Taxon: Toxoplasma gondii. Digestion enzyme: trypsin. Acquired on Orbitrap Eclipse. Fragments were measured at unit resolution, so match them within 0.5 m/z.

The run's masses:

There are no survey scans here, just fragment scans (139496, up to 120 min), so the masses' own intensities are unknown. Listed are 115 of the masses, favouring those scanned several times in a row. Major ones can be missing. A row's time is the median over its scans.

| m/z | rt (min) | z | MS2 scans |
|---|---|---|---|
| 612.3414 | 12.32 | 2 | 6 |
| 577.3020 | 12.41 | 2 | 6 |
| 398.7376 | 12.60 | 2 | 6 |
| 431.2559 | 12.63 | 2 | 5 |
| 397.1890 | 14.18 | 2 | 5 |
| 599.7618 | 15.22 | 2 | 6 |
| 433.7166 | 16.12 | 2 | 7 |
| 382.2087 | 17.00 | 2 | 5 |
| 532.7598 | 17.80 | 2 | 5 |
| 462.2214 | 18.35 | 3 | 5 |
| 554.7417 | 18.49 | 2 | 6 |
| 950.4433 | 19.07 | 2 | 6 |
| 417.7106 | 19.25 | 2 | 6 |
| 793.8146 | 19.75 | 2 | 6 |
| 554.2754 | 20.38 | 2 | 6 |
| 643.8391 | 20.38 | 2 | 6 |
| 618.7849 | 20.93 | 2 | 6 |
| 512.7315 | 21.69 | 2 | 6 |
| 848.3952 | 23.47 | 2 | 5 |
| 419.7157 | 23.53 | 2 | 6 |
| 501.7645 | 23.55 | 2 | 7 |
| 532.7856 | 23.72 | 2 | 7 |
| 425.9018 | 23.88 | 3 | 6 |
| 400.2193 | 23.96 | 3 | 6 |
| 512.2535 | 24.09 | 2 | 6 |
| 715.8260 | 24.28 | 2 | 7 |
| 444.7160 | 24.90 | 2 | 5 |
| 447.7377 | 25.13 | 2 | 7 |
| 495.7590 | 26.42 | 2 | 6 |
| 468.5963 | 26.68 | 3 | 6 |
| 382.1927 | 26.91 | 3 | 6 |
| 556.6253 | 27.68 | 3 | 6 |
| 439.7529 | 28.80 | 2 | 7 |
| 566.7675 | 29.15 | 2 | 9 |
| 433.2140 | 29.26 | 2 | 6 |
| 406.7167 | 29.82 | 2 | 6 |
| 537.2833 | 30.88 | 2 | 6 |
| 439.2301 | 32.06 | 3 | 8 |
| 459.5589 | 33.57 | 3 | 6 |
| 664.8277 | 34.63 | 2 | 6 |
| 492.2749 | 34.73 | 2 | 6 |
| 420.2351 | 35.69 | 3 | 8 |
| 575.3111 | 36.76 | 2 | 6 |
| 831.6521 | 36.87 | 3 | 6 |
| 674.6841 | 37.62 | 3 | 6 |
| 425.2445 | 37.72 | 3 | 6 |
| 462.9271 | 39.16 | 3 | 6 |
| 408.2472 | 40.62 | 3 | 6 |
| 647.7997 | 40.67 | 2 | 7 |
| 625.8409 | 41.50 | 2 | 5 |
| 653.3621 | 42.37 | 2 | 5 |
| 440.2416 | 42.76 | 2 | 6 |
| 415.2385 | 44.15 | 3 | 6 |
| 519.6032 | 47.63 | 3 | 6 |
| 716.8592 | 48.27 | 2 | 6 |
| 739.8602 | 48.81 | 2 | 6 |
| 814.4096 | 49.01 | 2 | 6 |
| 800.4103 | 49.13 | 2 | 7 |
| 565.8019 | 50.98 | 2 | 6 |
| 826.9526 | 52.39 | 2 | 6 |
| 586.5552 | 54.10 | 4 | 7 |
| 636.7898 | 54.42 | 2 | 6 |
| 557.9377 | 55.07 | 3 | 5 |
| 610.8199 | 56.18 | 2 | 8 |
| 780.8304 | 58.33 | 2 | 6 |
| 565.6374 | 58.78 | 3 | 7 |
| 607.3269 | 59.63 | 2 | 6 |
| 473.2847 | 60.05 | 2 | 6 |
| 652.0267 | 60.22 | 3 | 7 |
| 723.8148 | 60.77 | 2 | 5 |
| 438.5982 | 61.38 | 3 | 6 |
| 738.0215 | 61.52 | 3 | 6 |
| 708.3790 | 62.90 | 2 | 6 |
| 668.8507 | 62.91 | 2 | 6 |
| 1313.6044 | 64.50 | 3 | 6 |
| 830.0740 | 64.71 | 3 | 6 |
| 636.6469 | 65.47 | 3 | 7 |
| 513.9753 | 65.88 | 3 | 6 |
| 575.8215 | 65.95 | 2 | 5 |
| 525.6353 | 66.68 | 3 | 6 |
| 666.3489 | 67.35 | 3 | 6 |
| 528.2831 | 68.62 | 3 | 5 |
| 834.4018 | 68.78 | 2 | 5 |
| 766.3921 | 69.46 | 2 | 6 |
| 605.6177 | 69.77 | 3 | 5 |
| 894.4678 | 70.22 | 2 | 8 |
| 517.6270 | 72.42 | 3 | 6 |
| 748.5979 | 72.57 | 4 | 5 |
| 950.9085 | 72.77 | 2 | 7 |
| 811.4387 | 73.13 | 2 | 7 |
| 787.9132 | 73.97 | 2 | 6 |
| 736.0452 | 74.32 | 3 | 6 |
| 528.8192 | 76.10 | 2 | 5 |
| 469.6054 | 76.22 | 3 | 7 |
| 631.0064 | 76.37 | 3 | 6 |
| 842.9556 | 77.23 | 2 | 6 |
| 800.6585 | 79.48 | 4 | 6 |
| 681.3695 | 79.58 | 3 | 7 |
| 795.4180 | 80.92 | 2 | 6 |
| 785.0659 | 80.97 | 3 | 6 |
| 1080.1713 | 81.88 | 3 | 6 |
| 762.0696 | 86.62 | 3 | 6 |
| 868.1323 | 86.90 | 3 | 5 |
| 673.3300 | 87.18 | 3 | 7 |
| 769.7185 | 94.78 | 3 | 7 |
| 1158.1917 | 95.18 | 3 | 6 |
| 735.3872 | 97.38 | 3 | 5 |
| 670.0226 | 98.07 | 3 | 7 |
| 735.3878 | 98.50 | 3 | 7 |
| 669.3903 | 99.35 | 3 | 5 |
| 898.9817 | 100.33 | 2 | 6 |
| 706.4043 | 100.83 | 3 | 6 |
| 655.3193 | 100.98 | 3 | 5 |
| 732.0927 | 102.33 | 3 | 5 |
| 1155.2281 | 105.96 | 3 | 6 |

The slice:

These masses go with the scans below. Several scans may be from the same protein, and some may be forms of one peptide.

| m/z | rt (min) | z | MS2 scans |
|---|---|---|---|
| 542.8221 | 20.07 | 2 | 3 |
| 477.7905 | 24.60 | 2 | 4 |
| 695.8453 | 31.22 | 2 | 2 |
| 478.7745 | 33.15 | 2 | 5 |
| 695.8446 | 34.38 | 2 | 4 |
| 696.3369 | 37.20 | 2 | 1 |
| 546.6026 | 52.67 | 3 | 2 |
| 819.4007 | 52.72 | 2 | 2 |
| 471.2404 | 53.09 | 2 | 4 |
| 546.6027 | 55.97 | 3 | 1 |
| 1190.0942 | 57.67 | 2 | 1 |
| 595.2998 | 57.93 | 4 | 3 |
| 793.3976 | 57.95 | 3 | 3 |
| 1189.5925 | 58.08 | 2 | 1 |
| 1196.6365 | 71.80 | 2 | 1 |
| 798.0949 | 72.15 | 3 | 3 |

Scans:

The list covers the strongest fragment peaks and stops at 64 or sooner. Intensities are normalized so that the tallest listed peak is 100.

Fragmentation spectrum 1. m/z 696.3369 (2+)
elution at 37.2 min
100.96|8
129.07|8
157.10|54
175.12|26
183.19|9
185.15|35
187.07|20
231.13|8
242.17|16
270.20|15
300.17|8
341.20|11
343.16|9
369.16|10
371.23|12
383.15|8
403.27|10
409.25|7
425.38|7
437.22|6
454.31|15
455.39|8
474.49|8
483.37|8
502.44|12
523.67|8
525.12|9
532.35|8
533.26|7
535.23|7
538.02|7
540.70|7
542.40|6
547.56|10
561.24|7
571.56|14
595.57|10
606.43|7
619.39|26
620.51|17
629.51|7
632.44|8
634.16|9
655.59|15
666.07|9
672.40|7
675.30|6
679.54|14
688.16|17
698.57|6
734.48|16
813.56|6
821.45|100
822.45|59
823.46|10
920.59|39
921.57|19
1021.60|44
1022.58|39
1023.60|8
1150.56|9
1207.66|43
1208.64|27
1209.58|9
Assignment: ALGQ(deam)TVSDSEIDR - 0.99
Protein: Myosin regulatory light chain, putative (TGME49_315780, A0A125YT29)
Annotated peaks: y1 +R at 175.12 | y3 +ID at 403.27 | y4 +E at 532.35 | y5 +S at 619.39 | y6 +D at 734.48 | y7 +S at 821.45 | y8 +V at 920.59 | y9 +T at 1021.60 | y10 +Q(deam) at 1150.56 | y11 +G at 1207.66 | b2 +AL at 185.15 | b3 +G at 242.17 | b4 +Q(deam) at 371.23 | b6 +TV at 571.56 | y9-H2O 2+ at 502.44 | y11-H2O 2+ at 595.57 | b5-H2O at 454.31 | a4 at 343.16 | a2 or y1-H2O at 157.10 | y7 13C at 822.45 | y8 13C at 921.57 | y11 13C at 1208.64

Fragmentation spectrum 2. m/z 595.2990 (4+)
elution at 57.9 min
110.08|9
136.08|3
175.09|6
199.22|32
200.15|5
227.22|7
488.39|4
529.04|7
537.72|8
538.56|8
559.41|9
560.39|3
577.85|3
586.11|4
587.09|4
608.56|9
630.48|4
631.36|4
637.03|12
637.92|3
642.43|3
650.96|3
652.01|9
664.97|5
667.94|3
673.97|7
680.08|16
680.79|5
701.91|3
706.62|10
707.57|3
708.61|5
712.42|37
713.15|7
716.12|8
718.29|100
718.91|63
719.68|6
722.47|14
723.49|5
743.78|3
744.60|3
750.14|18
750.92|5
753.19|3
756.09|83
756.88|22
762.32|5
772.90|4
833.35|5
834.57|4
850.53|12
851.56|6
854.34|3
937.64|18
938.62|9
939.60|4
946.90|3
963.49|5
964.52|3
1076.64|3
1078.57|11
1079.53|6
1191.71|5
Assignment: LLDENRDGYIDHSQYATLVR - 0.99
Protein: Myosin regulatory light chain, putative (TGME49_315780, A0A125YT29)
Annotated peaks: y1 +R at 175.09 | y4 +TLV at 488.39 | y5 +A at 559.41 | y6 +Y at 722.47 | y7 +Q at 850.53 | y8 +S at 937.64 | y11 2+ +IDH at 652.01 | y16 3+ at 637.03 | y17 3+ +E at 680.08 | y18 3+ +D at 718.29 | b2 +LL at 227.22 | a2 at 199.22 | y19-H2O 3+ or y19-NH3 3+ at 750.14 | y19 3+ or b13-H2O 2+ at 756.09 | imm H at 110.08 | imm Y at 136.08 | y5 13C at 560.39 | y7 13C at 851.56 | y8 13C at 938.62

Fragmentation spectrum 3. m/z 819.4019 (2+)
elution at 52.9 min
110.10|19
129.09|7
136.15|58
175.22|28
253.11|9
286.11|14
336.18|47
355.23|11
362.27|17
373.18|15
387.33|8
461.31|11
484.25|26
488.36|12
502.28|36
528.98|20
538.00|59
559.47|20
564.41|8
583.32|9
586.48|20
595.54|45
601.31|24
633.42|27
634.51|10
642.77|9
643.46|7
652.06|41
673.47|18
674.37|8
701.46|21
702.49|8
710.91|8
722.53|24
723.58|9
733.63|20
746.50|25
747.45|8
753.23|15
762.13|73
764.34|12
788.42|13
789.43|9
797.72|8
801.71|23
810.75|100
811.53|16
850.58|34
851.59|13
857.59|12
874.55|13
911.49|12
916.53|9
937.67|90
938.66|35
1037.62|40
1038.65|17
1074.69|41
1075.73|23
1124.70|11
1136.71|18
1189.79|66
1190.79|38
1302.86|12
Against scan 2, the neutral mass is about 740.38 Da lighter. The peaks in common include scan 2's y1, y4, y5, y6, y7, y8 and y11 2+.
Assignment: DGYIDHSQYATLVR - 0.99
Protein: Myosin regulatory light chain, putative (TGME49_315780, A0A125YT29)
Annotated peaks: y1 +R at 175.22 | y3 +LV at 387.33 | y4 +T at 488.36 | y5 +A at 559.47 | y6 +Y at 722.53 | y7 +Q at 850.58 | y8 +S at 937.67 | y9 +H at 1074.69 | y9 2+ at 538.00 | y10 +D at 1189.79 | y10 2+ at 595.54 | y11 +I at 1302.86 | y11 2+ at 652.06 | y12 2+ +Y at 733.63 | y13 2+ +G at 762.13 | b3 +DGY at 336.18 | b5 +ID at 564.41 | b6 +H at 701.46 | b7 +S at 788.42 | b8 +Q at 916.53 | a6 at 673.47 | prec-H2O 2+ at 810.75 | imm H at 110.10 | imm Y at 136.15 | b6 13C at 702.49 | y6 13C at 723.58 | y7 13C at 851.59 | y8 13C at 938.66 | y9 13C at 1075.73 | y10 13C at 1190.79

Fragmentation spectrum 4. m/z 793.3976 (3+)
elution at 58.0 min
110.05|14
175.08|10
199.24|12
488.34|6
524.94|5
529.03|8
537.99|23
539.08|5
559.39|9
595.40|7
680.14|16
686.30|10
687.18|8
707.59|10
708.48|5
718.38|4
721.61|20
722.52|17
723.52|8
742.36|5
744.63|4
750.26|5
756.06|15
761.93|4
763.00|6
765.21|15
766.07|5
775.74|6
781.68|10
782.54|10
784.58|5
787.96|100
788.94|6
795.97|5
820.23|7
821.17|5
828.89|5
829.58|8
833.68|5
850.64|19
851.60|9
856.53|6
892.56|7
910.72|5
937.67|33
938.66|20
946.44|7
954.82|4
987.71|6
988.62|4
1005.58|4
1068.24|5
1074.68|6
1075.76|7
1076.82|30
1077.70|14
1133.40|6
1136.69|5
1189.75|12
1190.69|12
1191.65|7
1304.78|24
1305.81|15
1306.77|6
Same neutral mass as scan 2, in a different charge state and at about the same time. Shared peaks include that scan's y4, y5, y6, y7, y8 and y17 3+.
Assignment: LLDENRDGYIDHSQYATLVR - 0.99
Protein: Myosin regulatory light chain, putative (TGME49_315780, A0A125YT29)
Annotated peaks: y4 at 488.34 | y5 +A at 559.39 | y6 +Y at 722.52 | y7 +Q at 850.64 | y8 +S at 937.67 | y9 +H at 1074.68 | y9 2+ at 537.99 | y13 2+ at 761.93 | y16 2+ +NRD at 954.82 | y17 3+ +E at 680.14 | y18 2+ +D at 1076.82 | y19 2+ +L at 1133.40 | b7 at 856.53 | b11 at 1304.78 | b12 2+ +H at 721.61 | b13 2+ +S at 765.21 | b15 2+ +QY at 910.72 | y7-NH3 at 833.68 | b17-H2O 2+ at 987.71 | a2 at 199.24 | b13-H2O 2+ or y19 3+ at 756.06 | y10 or b10 at 1189.75 | y7 13C at 851.60 | y8 13C at 938.66 | b11 13C at 1305.81

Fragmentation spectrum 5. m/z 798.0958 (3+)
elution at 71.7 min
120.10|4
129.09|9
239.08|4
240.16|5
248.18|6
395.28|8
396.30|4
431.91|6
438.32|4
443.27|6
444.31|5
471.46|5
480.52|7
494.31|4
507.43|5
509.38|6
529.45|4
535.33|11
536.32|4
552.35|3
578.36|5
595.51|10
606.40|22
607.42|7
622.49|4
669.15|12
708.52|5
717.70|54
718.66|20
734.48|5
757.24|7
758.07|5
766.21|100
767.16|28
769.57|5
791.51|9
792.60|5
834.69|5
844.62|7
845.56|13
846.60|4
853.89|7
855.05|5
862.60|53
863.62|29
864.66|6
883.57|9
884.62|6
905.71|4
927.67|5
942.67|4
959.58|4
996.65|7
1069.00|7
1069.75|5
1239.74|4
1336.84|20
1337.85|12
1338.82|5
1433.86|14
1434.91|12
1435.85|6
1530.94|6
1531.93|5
Assignment: KQPPSGPVAPPPNEINFQVFTK - 0.99
Protein: Myosin regulatory light chain, putative (TGME49_315780, A0A125YT29)
Annotated peaks: y2 +TK at 248.18 | y3 +F at 395.28 | y4 +V at 494.31 | y5 +Q at 622.49 | y6 +F at 769.57 | y7 +N at 883.57 | y8 +I at 996.65 | y10 +NE at 1239.74 | y11 +P at 1336.84 | y11 2+ at 669.15 | y12 +P at 1433.86 | y12 2+ at 717.70 | y13 +P at 1530.94 | y13 2+ at 766.21 | b2 2+ +KQ at 129.09 | b6 at 595.51 | b8 +PV at 791.51 | b9 +A at 862.60 | b9 2+ at 431.91 | b10 +P at 959.58 | b10 2+ at 480.52 | y12-H2O 2+ at 708.52 | b2-NH3 at 240.16 | b6-NH3 at 578.36 | b9-H2O at 844.62 | b9-NH3 at 845.56 | b10-NH3 at 942.67 | imm F at 120.10 | b8 13C at 792.60 | b9-NH3 13C at 846.60 | b9 13C at 863.62 | y7 13C at 884.62 | y11 13C at 1337.85 | y12 13C at 1434.91 | y13 13C at 1531.93

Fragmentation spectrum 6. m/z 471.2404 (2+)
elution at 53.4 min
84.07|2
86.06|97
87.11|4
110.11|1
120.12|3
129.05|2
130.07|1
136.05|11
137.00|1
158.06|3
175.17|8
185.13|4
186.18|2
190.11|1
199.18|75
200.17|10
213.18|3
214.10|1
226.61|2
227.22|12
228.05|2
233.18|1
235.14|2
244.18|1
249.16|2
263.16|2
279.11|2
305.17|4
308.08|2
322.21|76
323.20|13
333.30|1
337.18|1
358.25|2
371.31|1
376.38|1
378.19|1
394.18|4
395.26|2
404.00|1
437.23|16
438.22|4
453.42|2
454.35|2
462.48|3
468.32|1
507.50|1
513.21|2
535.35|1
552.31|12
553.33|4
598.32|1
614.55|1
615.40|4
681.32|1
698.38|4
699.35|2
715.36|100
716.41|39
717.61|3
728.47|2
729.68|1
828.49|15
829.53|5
Assignment: LIYDDFR - 0.99
Protein: Myosin regulatory light chain, putative (TGME49_315780, A0A125YT29)
Annotated peaks: y1 +R at 175.17 | y2 +F at 322.21 | y3 +D at 437.23 | y4 +D at 552.31 | y5 +Y at 715.36 | y6 +I at 828.49 | b2 +LI at 227.22 | y1-NH3 at 158.06 | y2-NH3 at 305.17 | y5-NH3 at 698.38 | a2 at 199.18 | prec-H2O 2+ at 462.48 | imm F at 120.12 | imm Y at 136.05 | y3 13C at 438.22 | y4 13C at 553.33 | y5-NH3 13C at 699.35 | y5 13C at 716.41 | y6 13C at 829.53

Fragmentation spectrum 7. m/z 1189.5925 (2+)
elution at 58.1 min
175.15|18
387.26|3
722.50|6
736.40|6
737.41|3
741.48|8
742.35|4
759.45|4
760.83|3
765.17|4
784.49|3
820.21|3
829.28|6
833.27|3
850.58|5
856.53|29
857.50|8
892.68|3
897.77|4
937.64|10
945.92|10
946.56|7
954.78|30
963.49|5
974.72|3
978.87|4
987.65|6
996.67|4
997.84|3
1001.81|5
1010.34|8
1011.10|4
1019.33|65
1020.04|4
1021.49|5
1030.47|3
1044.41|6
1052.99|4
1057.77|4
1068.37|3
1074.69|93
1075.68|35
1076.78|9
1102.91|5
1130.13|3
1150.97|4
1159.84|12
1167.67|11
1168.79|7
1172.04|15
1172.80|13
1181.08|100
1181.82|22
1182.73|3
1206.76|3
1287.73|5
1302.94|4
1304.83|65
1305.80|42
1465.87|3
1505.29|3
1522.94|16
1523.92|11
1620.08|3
Same neutral mass as scan 4, in a different charge state and at about the same time. The peaks in common include scan 4's b7, b11, y6, y7, y8, y9 and y16 2+.
Assignment: LLDENRDGYIDHSQYATLVR - 0.99
Protein: Myosin regulatory light chain, putative (TGME49_315780, A0A125YT29)
Annotated peaks: y1 +R at 175.15 | y3 +LV at 387.26 | y6 +YAT at 722.50 | y7 +Q at 850.58 | y8 +S at 937.64 | y9 +H at 1074.69 | y11 +ID at 1302.94 | y12 +Y at 1465.87 | y13 +G at 1522.94 | y15 2+ +RD at 897.77 | y16 2+ +N at 954.78 | y17 2+ +E at 1019.33 | b6 at 741.48 | b7 +D at 856.53 | b11 at 1304.83 | b11-NH3 at 1287.73 | b16 2+ or y16-H2O 2+ at 945.92 | prec-H2O 2+ at 1181.08 | b6 13C at 742.35 | b7 13C at 857.50 | y9 13C at 1075.68 | b11 13C at 1305.80 | y13 13C at 1523.92

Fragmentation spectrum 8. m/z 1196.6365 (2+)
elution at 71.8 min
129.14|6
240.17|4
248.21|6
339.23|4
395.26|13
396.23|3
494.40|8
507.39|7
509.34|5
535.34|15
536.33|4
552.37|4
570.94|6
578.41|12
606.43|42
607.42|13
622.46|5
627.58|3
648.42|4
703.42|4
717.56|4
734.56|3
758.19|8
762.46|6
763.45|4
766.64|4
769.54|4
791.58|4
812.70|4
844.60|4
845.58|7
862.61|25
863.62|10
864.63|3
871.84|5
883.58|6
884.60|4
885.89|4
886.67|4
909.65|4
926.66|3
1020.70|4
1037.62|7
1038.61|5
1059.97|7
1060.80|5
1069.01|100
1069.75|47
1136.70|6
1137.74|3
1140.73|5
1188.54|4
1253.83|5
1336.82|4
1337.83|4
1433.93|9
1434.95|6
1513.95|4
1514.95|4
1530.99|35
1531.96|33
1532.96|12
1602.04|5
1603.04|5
Same neutral mass as scan 5, in a different charge state and at about the same time. Shared peaks include scan 5's y4, y5, y6, y7, y11, y12, y12 2+ and y13.
Assignment: KQPPSGPVAPPPNEINFQVFTK - 0.99
Protein: Myosin regulatory light chain, putative (TGME49_315780, A0A125YT29)
Annotated peaks: y2 +TK at 248.21 | y3 +F at 395.26 | y4 +V at 494.40 | y5 +Q at 622.46 | y6 +F at 769.54 | y7 +N at 883.58 | y11 at 1336.82 | y12 +P at 1433.93 | y12 2+ at 717.56 | y13 +P at 1530.99 | y14 +A at 1602.04 | y20 2+ at 1069.01 | b8 at 791.58 | b9 +A at 862.61 | y1-H2O at 129.14 | y13-NH3 at 1513.95 | b2-NH3 at 240.17 | b6-NH3 at 578.41 | b9-H2O at 844.60 | b9-NH3 at 845.58 | b12-NH3 at 1136.70 | y3 13C at 396.23 | b9 13C at 863.62 | y7 13C at 884.60 | b12-NH3 13C at 1137.74 | y11 13C at 1337.83 | y12 13C at 1434.95 | y13-NH3 13C at 1514.95 | y13 13C at 1531.96 | y14 13C at 1603.04

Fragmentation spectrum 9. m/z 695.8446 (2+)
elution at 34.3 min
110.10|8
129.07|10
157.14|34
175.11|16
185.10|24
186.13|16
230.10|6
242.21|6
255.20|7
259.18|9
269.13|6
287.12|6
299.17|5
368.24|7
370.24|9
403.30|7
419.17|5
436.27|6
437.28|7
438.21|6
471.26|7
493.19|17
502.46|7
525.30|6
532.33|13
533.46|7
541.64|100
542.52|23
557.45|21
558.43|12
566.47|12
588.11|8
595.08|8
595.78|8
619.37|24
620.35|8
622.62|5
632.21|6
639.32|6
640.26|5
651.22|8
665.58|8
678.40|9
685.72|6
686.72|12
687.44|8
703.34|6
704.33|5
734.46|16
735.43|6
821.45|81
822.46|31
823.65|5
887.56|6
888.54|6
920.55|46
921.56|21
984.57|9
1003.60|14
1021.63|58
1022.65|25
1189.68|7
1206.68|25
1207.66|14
Relative to scan 1, this peptide measures about 0.98 Da lighter. Shared peaks include scan 1's y1, y3, y4, y5, y6, y7, y8 and y9.
Assignment: ALGQTVSDSEIDR - 0.99
Protein: Myosin regulatory light chain, putative (TGME49_315780, A0A125YT29)
Annotated peaks: y1 +R at 175.11 | y3 +ID at 403.30 | y4 +E at 532.33 | y5 +S at 619.37 | y6 +D at 734.46 | y7 +S at 821.45 | y8 +V at 920.55 | y9 +T at 1021.63 | y11 +GQ at 1206.68 | b2 +AL at 185.10 | b3 +G at 242.21 | b4 +Q at 370.24 | b5 +T at 471.26 | y9-H2O at 1003.60 | y10-H2O 2+ at 566.47 | y11-NH3 at 1189.68 | y11-H2O 2+ at 595.08 | b7-H2O at 639.32 | a2 or y1-H2O at 157.14 | prec-H2O 2+ at 686.72 | y5 13C at 620.35 | y6 13C at 735.43 | y7 13C at 822.46 | y8 13C at 921.56 | y9 13C at 1022.65 | y11 13C at 1207.66

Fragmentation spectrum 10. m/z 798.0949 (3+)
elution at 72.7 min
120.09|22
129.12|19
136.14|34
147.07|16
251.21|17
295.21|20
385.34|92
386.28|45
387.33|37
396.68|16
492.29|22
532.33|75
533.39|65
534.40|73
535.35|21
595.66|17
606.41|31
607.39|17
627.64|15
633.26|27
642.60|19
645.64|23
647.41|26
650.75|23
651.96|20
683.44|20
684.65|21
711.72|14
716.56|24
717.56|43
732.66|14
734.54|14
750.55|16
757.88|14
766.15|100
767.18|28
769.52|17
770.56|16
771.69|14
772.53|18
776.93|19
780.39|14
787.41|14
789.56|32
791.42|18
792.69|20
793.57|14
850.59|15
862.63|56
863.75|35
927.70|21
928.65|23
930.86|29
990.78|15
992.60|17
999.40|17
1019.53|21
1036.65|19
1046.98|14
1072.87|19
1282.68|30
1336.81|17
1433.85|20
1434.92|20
Same precursor as scan 5. The peaks in common include scan 5's b8, b9, y6, y11, y12, y12 2+ and y13 2+.
Assignment: KQPPSGPVAPPPNEINFQVFTK - 0.99
Protein: Myosin regulatory light chain, putative (TGME49_315780, A0A125YT29)
Annotated peaks: y1 +K at 147.07 | y6 at 769.52 | y6 2+ at 385.34 | y11 at 1336.81 | y12 +P at 1433.85 | y12 2+ at 717.56 | y13 2+ +P at 766.15 | b8 at 791.42 | b9 +A at 862.63 | b19 2+ at 999.40 | b20 2+ +F at 1072.87 | y1-H2O or b2 2+ at 129.12 | imm F at 120.09 | b9 13C at 863.75 | y12 13C at 1434.92

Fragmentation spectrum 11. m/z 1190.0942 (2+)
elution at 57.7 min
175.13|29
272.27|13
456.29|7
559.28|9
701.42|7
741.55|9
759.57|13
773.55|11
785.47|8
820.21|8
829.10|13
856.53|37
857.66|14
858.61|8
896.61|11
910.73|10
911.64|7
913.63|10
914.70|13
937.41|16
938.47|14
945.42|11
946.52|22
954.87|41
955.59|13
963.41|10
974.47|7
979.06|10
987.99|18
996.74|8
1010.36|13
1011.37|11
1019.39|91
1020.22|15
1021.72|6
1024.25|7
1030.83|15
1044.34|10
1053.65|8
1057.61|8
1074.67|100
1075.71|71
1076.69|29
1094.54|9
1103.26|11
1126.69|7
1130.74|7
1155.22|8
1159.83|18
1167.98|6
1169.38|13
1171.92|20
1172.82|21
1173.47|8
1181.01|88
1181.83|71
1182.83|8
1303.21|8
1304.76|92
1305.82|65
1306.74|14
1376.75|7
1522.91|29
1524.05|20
Assignment: LLDENRDGYIDHSQYATLVR selected as M+1 - 0.98
Protein: Myosin regulatory light chain, putative (TGME49_315780, A0A125YT29)
Annotated peaks: y1 +R at 175.13 | y5 at 559.28 | y8 +SQY at 937.41 | y9 +H at 1074.67 | y13 at 1522.91 | y16 2+ +NRD at 954.87 | y17 2+ +E at 1019.39 | b6 at 741.55 | b7 +D at 856.53 | b8 +G at 913.63 | b11 +YID at 1304.76 | b14 2+ +HSQ at 829.10 | b15 2+ +Y at 910.73 | b17 2+ +AT at 996.74 | y9-NH3 at 1057.61 | b8-NH3 at 896.61 | y10-NH3 or b10-NH3 at 1172.82 | prec-H2O 2+ at 1181.01 | b7 13C at 857.66 | y9 13C at 1075.71 | b11 13C at 1305.82 | y13 13C at 1524.05

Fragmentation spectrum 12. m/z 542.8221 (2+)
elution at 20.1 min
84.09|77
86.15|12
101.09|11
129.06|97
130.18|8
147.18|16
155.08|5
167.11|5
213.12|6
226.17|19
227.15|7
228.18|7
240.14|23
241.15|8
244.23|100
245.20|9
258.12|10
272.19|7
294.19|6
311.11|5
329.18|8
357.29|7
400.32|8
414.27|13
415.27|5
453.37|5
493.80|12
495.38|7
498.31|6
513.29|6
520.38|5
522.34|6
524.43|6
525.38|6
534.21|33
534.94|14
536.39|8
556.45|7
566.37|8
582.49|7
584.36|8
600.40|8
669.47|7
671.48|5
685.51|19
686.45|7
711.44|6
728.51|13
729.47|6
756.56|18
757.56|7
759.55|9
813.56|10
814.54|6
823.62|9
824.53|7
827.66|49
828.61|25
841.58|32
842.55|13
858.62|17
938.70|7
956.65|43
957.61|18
Assignment: KEAAGTLGLPK - 0.99
Protein: Myosin regulatory light chain, putative (TGME49_315780, A0A125YT29)
Annotated peaks: y1 +K at 147.18 | y2 +P at 244.23 | y3 +L at 357.29 | y4 +G at 414.27 | y7 +GTL at 685.51 | y8 +A at 756.56 | y9 +A at 827.66 | y10 +E at 956.65 | b2 +KE at 258.12 | b3 +A at 329.18 | b4 +A at 400.32 | b7 +GTL at 671.48 | b8 +G at 728.51 | b9 +L at 841.58 | y1-H2O at 129.06 | y2-H2O at 226.17 | b2-H2O at 240.14 | b8-NH3 at 711.44 | b9-H2O at 823.62 | a1 at 101.09 | a9 at 813.56 | prec-H2O 2+ at 534.21 | imm L/I at 86.15 | y7 13C at 686.45 | b8 13C at 729.47 | y8 13C at 757.56 | y9 13C at 828.61 | b9 13C at 842.55 | y10 13C at 957.61

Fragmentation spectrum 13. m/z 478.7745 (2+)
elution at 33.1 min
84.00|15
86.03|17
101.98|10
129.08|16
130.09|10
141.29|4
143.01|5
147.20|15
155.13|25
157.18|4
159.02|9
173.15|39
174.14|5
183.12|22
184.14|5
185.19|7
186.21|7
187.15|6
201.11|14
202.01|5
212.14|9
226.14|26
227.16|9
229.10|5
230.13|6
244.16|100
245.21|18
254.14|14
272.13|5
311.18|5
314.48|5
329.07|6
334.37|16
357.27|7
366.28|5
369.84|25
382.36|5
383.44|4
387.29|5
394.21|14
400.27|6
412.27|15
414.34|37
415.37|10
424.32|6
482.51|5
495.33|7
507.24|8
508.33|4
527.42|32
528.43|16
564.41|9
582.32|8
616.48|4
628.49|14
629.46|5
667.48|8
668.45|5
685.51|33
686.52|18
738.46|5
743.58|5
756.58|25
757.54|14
Relative to scan 12, this peptide measures about 128.10 Da lighter. The peaks in common include that scan's y1, y3, y4, y7 and y8. Shifted by that mass: scan 12's b3 to 201.11 (b2 here), b4 to 272.13 (b3 here).
Assignment: EAAGTLGLPK - 0.99
Protein: Myosin regulatory light chain, putative (TGME49_315780, A0A125YT29)
Annotated peaks: y1 +K at 147.20 | y3 +LP at 357.27 | y4 +G at 414.34 | y5 +L at 527.42 | y6 +T at 628.49 | y7 +G at 685.51 | y8 +A at 756.58 | b2 +EA at 201.11 | b3 +A at 272.13 | b4 +G at 329.07 | y1-H2O at 129.08 | y2-H2O at 226.14 | y7-H2O at 667.48 | y8-H2O at 738.46 | b2-H2O at 183.12 | b3-H2O at 254.14 | b4-H2O at 311.18 | b5-H2O at 412.27 | b7-H2O at 582.32 | a2 at 173.15 | a3 or y2 at 244.16 | imm L/I at 86.03 | y4 13C at 415.37 | y6 13C at 629.46 | y7 13C at 686.52 | y8 13C at 757.54

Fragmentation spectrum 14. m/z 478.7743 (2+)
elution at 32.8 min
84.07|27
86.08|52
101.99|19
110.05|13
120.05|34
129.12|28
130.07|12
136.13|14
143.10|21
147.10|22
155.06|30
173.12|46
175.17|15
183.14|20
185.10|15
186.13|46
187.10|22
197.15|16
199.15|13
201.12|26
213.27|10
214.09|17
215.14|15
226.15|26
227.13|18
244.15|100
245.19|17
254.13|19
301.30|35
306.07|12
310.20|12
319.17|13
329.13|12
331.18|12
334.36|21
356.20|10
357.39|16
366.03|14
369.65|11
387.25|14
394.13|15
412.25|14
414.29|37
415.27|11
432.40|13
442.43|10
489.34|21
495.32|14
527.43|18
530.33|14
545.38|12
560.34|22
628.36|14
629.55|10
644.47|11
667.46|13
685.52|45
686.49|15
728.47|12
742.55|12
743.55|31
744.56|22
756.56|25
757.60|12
Same precursor as scan 13 and at about the same time. Recurring here: that scan's b4, y1, y3, y4, y5, y6, y7 and y8.
Assignment: EAAGTLGLPK - 0.99
Protein: Myosin regulatory light chain, putative (TGME49_315780, A0A125YT29)
Annotated peaks: y1 +K at 147.10 | y3 +LP at 357.39 | y4 +G at 414.29 | y5 +L at 527.43 | y6 +T at 628.36 | y7 +G at 685.52 | y8 +A at 756.56 | b2 +EA at 201.12 | b4 +AG at 329.13 | y1-H2O at 129.12 | y2-H2O at 226.15 | y7-H2O at 667.46 | b2-H2O at 183.14 | b3-H2O at 254.13 | b5-H2O at 412.25 | a1 at 101.99 | a2 at 173.12 | y2 or a3 at 244.15 | imm L/I at 86.08 | y4 13C at 415.27 | y7 13C at 686.49 | y8 13C at 757.60

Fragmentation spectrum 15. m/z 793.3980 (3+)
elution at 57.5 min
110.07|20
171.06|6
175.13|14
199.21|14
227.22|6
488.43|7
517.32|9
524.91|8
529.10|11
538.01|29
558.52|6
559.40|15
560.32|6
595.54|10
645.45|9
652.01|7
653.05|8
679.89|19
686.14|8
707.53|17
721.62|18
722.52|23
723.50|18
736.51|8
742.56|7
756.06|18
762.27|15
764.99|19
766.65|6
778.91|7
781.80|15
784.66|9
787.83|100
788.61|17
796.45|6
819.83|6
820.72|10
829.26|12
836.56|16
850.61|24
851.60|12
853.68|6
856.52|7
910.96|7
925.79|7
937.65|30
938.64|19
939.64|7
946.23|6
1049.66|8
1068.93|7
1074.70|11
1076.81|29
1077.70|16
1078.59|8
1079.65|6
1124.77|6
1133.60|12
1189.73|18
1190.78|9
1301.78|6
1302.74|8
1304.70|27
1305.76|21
Same precursor as scan 4 and at about the same time. Recurring here: scan 4's y6, y7, y8, y9, y9 2+, y13 2+, y17 3+ and y18 2+.
Assignment: LLDENRDGYIDHSQYATLVR - 0.99
Protein: Myosin regulatory light chain, putative (TGME49_315780, A0A125YT29)
Annotated peaks: y1 +R at 175.13 | y4 +TLV at 488.43 | y5 +A at 559.40 | y6 +Y at 722.52 | y7 +Q at 850.61 | y8 +S at 937.65 | y9 +H at 1074.70 | y9 2+ at 538.01 | y11 +ID at 1302.74 | y11 2+ at 652.01 | y13 2+ +GY at 762.27 | y17 3+ at 679.89 | y18 2+ +D at 1076.81 | b2 +LL at 227.22 | b7 at 856.52 | b11 at 1304.70 | b11 2+ at 653.05 | b12 2+ +H at 721.62 | b13 2+ +S at 764.99 | b14 2+ +Q at 829.26 | a2 at 199.21 | y10 2+ or b10 2+ at 595.54 | b13-H2O 2+ or y19 3+ at 756.06 | y10 or b10 at 1189.73 | prec-H2O 3+ at 787.83 | imm H at 110.07 | y5 13C at 560.32 | y7 13C at 851.60 | y8 13C at 938.64 | b11 13C at 1305.76

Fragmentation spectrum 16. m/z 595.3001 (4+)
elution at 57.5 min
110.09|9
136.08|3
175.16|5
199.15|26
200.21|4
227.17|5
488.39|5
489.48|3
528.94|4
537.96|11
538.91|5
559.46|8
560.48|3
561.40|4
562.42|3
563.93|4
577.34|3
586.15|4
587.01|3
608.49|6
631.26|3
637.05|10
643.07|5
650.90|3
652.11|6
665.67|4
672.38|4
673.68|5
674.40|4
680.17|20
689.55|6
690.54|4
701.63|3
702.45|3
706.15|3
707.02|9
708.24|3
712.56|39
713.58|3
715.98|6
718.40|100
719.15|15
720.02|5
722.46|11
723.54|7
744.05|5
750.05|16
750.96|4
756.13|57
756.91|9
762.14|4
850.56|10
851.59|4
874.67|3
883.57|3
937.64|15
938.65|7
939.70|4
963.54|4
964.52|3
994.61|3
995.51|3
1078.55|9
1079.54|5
The same neutral mass as scan 4, at another charge and at about the same time. Recurring here: that scan's y4, y5, y6, y7, y8, y9 2+ and y13 2+.
Assignment: LLDENRDGYIDHSQYATLVR - 0.99
Protein: Myosin regulatory light chain, putative (TGME49_315780, A0A125YT29)
Annotated peaks: y1 +R at 175.16 | y4 +TLV at 488.39 | y5 +A at 559.46 | y6 +Y at 722.46 | y7 +Q at 850.56 | y8 +S at 937.64 | y9 2+ +H at 537.96 | y11 2+ +ID at 652.11 | y13 2+ +GY at 762.14 | y16 3+ +NRD at 637.05 | y18 3+ +DE at 718.40 | b2 +LL at 227.17 | b12-H2O 2+ at 712.56 | a2 at 199.15 | y19-H2O 3+ or y19-NH3 3+ at 750.05 | y19 3+ or b13-H2O 2+ at 756.13 | imm H at 110.09 | imm Y at 136.08 | y5 13C at 560.48 | y7 13C at 851.59 | y8 13C at 938.65

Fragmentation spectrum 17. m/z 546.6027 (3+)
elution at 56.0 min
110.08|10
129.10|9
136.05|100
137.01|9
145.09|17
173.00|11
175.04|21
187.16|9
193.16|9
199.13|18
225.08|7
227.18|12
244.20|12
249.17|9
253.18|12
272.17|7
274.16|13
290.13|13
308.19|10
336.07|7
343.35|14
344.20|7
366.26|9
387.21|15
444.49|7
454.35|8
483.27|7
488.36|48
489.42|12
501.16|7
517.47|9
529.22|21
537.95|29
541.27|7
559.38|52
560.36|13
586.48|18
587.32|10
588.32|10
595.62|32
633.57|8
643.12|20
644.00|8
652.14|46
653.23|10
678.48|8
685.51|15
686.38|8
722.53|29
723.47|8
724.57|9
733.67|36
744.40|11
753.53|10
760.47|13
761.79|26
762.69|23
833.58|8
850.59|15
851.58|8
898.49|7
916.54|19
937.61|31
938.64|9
Same neutral mass as scan 3, in a different charge state, but 3 min later. Shared peaks include scan 3's y6, y7, y8, y9 2+, y10 2+, y11 2+, y12 2+ and y13 2+.
Assignment: DGYIDHSQYATLVR - 0.99
Protein: Myosin regulatory light chain, putative (TGME49_315780, A0A125YT29)
Annotated peaks: y1 +R at 175.04 | y2 +V at 274.16 | y3 +L at 387.21 | y4 +T at 488.36 | y5 +A at 559.38 | y6 +Y at 722.53 | y7 +Q at 850.59 | y8 +S at 937.61 | y9 2+ +H at 537.95 | y10 2+ +D at 595.62 | y11 2+ +I at 652.14 | y12 2+ +Y at 733.67 | y13 2+ +G at 761.79 | b2 +DG at 173.00 | b3 +Y at 336.07 | b8 at 916.54 | b8-H2O at 898.49 | a2 at 145.09 | a3 at 308.19 | imm H at 110.08 | imm Y at 136.05 | y4 13C at 489.42 | y5 13C at 560.36 | y6 13C at 723.47 | y7 13C at 851.58 | y8 13C at 938.64

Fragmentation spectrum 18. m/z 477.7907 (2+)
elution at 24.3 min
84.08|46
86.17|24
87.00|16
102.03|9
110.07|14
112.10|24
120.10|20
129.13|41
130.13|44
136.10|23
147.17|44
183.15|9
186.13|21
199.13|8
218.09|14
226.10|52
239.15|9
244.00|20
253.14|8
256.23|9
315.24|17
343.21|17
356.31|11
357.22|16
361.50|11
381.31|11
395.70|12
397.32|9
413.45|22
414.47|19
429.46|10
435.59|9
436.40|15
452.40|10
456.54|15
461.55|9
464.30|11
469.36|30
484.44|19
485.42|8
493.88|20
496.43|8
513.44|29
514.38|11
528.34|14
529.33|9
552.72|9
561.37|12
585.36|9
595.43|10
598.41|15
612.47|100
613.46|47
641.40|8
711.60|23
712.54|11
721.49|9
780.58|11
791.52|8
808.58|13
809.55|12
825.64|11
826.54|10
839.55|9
Assignment: (ac)-SNVVRPIK - 0.99
Protein: Myosin regulatory light chain, putative (TGME49_315780, A0A125YT29)
Annotated peaks: y1 +K at 147.17 | y3 +PI at 357.22 | y4 +R at 513.44 | y5 +V at 612.47 | y6 +V at 711.60 | y6 2+ at 356.31 | y7 +N at 825.64 | y7 2+ at 413.45 | b1 +(ac)-S at 130.13 | b2 +N at 244.00 | b3 +V at 343.21 | b5 +VR at 598.41 | y1-H2O at 129.13 | y5-NH3 at 595.43 | b2-H2O at 226.10 | b7-NH3 at 791.52 | a1 at 102.03 | a3 at 315.24 | b7 or y7-NH3 at 808.58 | imm L/I at 86.17 | y4 13C at 514.38 | y5 13C at 613.46 | y6 13C at 712.54

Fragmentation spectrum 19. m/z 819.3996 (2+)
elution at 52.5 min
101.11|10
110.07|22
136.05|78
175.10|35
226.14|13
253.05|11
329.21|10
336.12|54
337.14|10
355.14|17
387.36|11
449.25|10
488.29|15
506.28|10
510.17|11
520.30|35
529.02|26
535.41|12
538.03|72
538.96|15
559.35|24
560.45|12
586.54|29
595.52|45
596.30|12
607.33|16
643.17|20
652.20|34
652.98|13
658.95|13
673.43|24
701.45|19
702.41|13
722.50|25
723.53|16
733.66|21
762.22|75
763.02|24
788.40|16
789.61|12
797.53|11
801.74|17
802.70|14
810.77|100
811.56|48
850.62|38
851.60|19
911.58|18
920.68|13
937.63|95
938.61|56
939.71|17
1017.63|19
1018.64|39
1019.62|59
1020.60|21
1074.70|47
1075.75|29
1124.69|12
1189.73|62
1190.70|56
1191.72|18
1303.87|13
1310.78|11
The same neutral mass as scan 17, at another charge, but 3 min earlier. Recurring here: scan 17's y6, y7, y8, y9 2+, y10 2+, y11 2+, y12 2+ and y13 2+.
Assignment: DGYIDHSQYATLVR - 0.99
Protein: Myosin regulatory light chain, putative (TGME49_315780, A0A125YT29)
Annotated peaks: y1 +R at 175.10 | y3 +LV at 387.36 | y4 +T at 488.29 | y5 +A at 559.35 | y6 +Y at 722.50 | y7 +Q at 850.62 | y8 +S at 937.63 | y9 +H at 1074.70 | y9 2+ at 538.03 | y10 +D at 1189.73 | y10 2+ at 595.52 | y11 2+ +I at 652.20 | y12 2+ +Y at 733.66 | y13 2+ +G at 762.22 | b3 +DGY at 336.12 | b4 +I at 449.25 | b6 +DH at 701.45 | b7 +S at 788.40 | a6 at 673.43 | prec-H2O 2+ at 810.77 | imm H at 110.07 | imm Y at 136.05 | y5 13C at 560.45 | y7 13C at 851.60 | y8 13C at 938.61 | y9 13C at 1075.75 | y10 13C at 1190.70

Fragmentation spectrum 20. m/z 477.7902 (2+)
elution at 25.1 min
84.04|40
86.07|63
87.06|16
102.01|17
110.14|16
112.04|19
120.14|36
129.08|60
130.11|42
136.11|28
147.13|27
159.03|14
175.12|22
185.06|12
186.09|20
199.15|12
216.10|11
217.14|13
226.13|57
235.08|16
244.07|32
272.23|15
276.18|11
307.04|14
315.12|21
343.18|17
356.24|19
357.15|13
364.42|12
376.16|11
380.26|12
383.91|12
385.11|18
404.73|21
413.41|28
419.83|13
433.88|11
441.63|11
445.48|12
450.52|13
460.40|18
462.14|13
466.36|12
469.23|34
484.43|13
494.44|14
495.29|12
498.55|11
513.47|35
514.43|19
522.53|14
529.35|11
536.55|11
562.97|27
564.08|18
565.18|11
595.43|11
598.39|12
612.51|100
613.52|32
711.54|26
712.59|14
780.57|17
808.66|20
The same precursor as scan 18. The peaks in common include scan 18's b2, b3, b5, y1, y4, y5, y6 and y7 2+.
Assignment: (ac)-SNVVRPIK - 0.99
Protein: Myosin regulatory light chain, putative (TGME49_315780, A0A125YT29)
Annotated peaks: y1 +K at 147.13 | y4 +RPI at 513.47 | y5 +V at 612.51 | y6 +V at 711.54 | y7 2+ +N at 413.41 | b2 +(ac)-SN at 244.07 | b3 +V at 343.18 | b5 +VR at 598.39 | y1-H2O at 129.08 | y5-NH3 at 595.43 | b2-H2O at 226.13 | a2 at 216.10 | prec-H2O 2+ at 469.23 | imm L/I at 86.07 | y5 13C at 613.52 | y6 13C at 712.59

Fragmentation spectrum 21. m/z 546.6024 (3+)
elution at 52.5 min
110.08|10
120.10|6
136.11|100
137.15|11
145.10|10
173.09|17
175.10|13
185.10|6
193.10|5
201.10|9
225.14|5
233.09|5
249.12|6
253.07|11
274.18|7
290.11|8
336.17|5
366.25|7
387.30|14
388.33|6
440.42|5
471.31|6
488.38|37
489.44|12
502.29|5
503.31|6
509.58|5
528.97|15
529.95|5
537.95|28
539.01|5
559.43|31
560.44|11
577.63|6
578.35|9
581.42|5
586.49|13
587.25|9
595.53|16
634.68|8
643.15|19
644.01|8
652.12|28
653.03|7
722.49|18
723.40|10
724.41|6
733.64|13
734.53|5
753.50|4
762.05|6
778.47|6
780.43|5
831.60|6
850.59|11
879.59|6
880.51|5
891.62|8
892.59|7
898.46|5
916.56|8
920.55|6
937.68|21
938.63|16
The same neutral mass as scan 19, at another charge and at about the same time. The peaks in common include that scan's y6, y7, y8, y9 2+, y10 2+, y11 2+, y12 2+ and y13 2+.
Assignment: DGYIDHSQYATLVR - 0.99
Protein: Myosin regulatory light chain, putative (TGME49_315780, A0A125YT29)
Annotated peaks: y1 +R at 175.10 | y2 +V at 274.18 | y3 +L at 387.30 | y4 +T at 488.38 | y5 +A at 559.43 | y6 +Y at 722.49 | y7 +Q at 850.59 | y8 +S at 937.68 | y9 2+ +H at 537.95 | y10 2+ +D at 595.53 | y11 2+ +I at 652.12 | y12 2+ +Y at 733.64 | y13 2+ +G at 762.05 | b2 +DG at 173.09 | b3 +Y at 336.17 | b8 at 916.56 | y4-NH3 at 471.31 | y8-NH3 at 920.55 | y9-H2O 2+ at 528.97 | y10-H2O 2+ at 586.49 | y11-H2O 2+ at 643.15 | b8-H2O at 898.46 | a2 at 145.10 | imm H at 110.08 | imm Y at 136.11 | y4 13C at 489.44 | y5 13C at 560.44 | y6 13C at 723.40 | y8 13C at 938.63

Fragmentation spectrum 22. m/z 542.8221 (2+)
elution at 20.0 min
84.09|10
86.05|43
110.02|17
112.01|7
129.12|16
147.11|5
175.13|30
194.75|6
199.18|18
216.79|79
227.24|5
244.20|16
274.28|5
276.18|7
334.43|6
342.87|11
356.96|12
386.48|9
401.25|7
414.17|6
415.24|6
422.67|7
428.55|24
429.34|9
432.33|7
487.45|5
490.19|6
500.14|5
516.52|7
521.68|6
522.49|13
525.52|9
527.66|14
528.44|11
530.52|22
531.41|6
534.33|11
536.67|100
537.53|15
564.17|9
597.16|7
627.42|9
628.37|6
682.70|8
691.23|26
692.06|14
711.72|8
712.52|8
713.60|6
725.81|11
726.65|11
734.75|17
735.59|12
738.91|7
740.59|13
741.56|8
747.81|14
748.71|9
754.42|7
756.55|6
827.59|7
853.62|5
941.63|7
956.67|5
The same precursor as scan 12 and at about the same time. Shared peaks include that scan's y1, y2, y8, y9 and y10.
Assignment: KEAAGTLGLPK - 0.99
Protein: Myosin regulatory light chain, putative (TGME49_315780, A0A125YT29)
Annotated peaks: y1 +K at 147.11 | y2 +P at 244.20 | y8 at 756.55 | y9 +A at 827.59 | y10 +E at 956.67 | y1-H2O at 129.12 | y2-NH3 at 227.24 | imm L/I at 86.05

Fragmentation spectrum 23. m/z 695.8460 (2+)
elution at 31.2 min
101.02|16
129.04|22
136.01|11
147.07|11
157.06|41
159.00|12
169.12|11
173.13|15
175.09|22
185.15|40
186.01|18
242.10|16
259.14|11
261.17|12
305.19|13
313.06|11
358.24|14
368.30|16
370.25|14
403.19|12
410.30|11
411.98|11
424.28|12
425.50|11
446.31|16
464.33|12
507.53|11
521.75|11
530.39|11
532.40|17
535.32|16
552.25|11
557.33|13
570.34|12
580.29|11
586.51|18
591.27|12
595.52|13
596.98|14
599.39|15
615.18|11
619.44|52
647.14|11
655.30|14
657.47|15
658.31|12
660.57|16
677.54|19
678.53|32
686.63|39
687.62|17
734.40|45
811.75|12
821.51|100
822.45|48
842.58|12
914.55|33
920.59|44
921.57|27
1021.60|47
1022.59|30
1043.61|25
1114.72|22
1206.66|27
Same precursor as scan 9, but 3 min earlier. Recurring here: that scan's y1, y4, y5, y6, y7, y8, y9 and y11.
Assignment: ALGQTVSDSEIDR - 0.99
Protein: Myosin regulatory light chain, putative (TGME49_315780, A0A125YT29)
Annotated peaks: y1 +R at 175.09 | y4 +EID at 532.40 | y5 +S at 619.44 | y6 +D at 734.40 | y7 +S at 821.51 | y8 +V at 920.59 | y9 +T at 1021.60 | y11 +GQ at 1206.66 | y12 2+ +L at 660.57 | b2 +AL at 185.15 | b4 +GQ at 370.25 | b6 +TV at 570.34 | b7 +S at 657.47 | b9-NH3 at 842.58 | prec-H2O 2+ at 686.63 | y7 13C at 822.45 | y8 13C at 921.57 | y9 13C at 1022.59

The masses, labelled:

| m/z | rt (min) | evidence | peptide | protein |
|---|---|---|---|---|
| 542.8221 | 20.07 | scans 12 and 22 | KEAAGTLGLPK | Myosin regulatory light chain, putative (A0A125YT29) |
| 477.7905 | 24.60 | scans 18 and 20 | (ac)-SNVVRPIK | Myosin regulatory light chain, putative (A0A125YT29) |
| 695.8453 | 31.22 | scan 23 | ALGQTVSDSEIDR | Myosin regulatory light chain, putative (A0A125YT29) |
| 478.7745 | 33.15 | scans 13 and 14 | EAAGTLGLPK | Myosin regulatory light chain, putative (A0A125YT29) |
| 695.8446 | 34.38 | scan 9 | ALGQTVSDSEIDR | Myosin regulatory light chain, putative (A0A125YT29) |
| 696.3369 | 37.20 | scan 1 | ALGQ(deam)TVSDSEIDR | Myosin regulatory light chain, putative (A0A125YT29) |
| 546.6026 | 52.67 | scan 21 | DGYIDHSQYATLVR | Myosin regulatory light chain, putative (A0A125YT29) |
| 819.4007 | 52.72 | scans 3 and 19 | DGYIDHSQYATLVR | Myosin regulatory light chain, putative (A0A125YT29) |
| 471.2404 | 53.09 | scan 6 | LIYDDFR | Myosin regulatory light chain, putative (A0A125YT29) |
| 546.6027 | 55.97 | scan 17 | DGYIDHSQYATLVR | Myosin regulatory light chain, putative (A0A125YT29) |
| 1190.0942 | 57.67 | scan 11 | LLDENRDGYIDHSQYATLVR selected as M+1 | Myosin regulatory light chain, putative (A0A125YT29) |
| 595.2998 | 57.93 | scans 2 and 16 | LLDENRDGYIDHSQYATLVR | Myosin regulatory light chain, putative (A0A125YT29) |
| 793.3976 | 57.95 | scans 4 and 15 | LLDENRDGYIDHSQYATLVR | Myosin regulatory light chain, putative (A0A125YT29) |
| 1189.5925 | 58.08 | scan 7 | LLDENRDGYIDHSQYATLVR | Myosin regulatory light chain, putative (A0A125YT29) |
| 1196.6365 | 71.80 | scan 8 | KQPPSGPVAPPPNEINFQVFTK | Myosin regulatory light chain, putative (A0A125YT29) |
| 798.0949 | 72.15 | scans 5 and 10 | KQPPSGPVAPPPNEINFQVFTK | Myosin regulatory light chain, putative (A0A125YT29) |

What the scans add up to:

- Scans 1, 2, 3, 4, 5, 6, 7, 8, 9, 10, 11, 12, 13, 14, 15, 16, 17, 18, 19, 20, 21, 22 and 23: 8 peptides of Myosin regulatory light chain, putative (TGME49_315780, A0A125YT29). These scans cover residues 2-9, 17-56 and 85-117 of its 206 residues.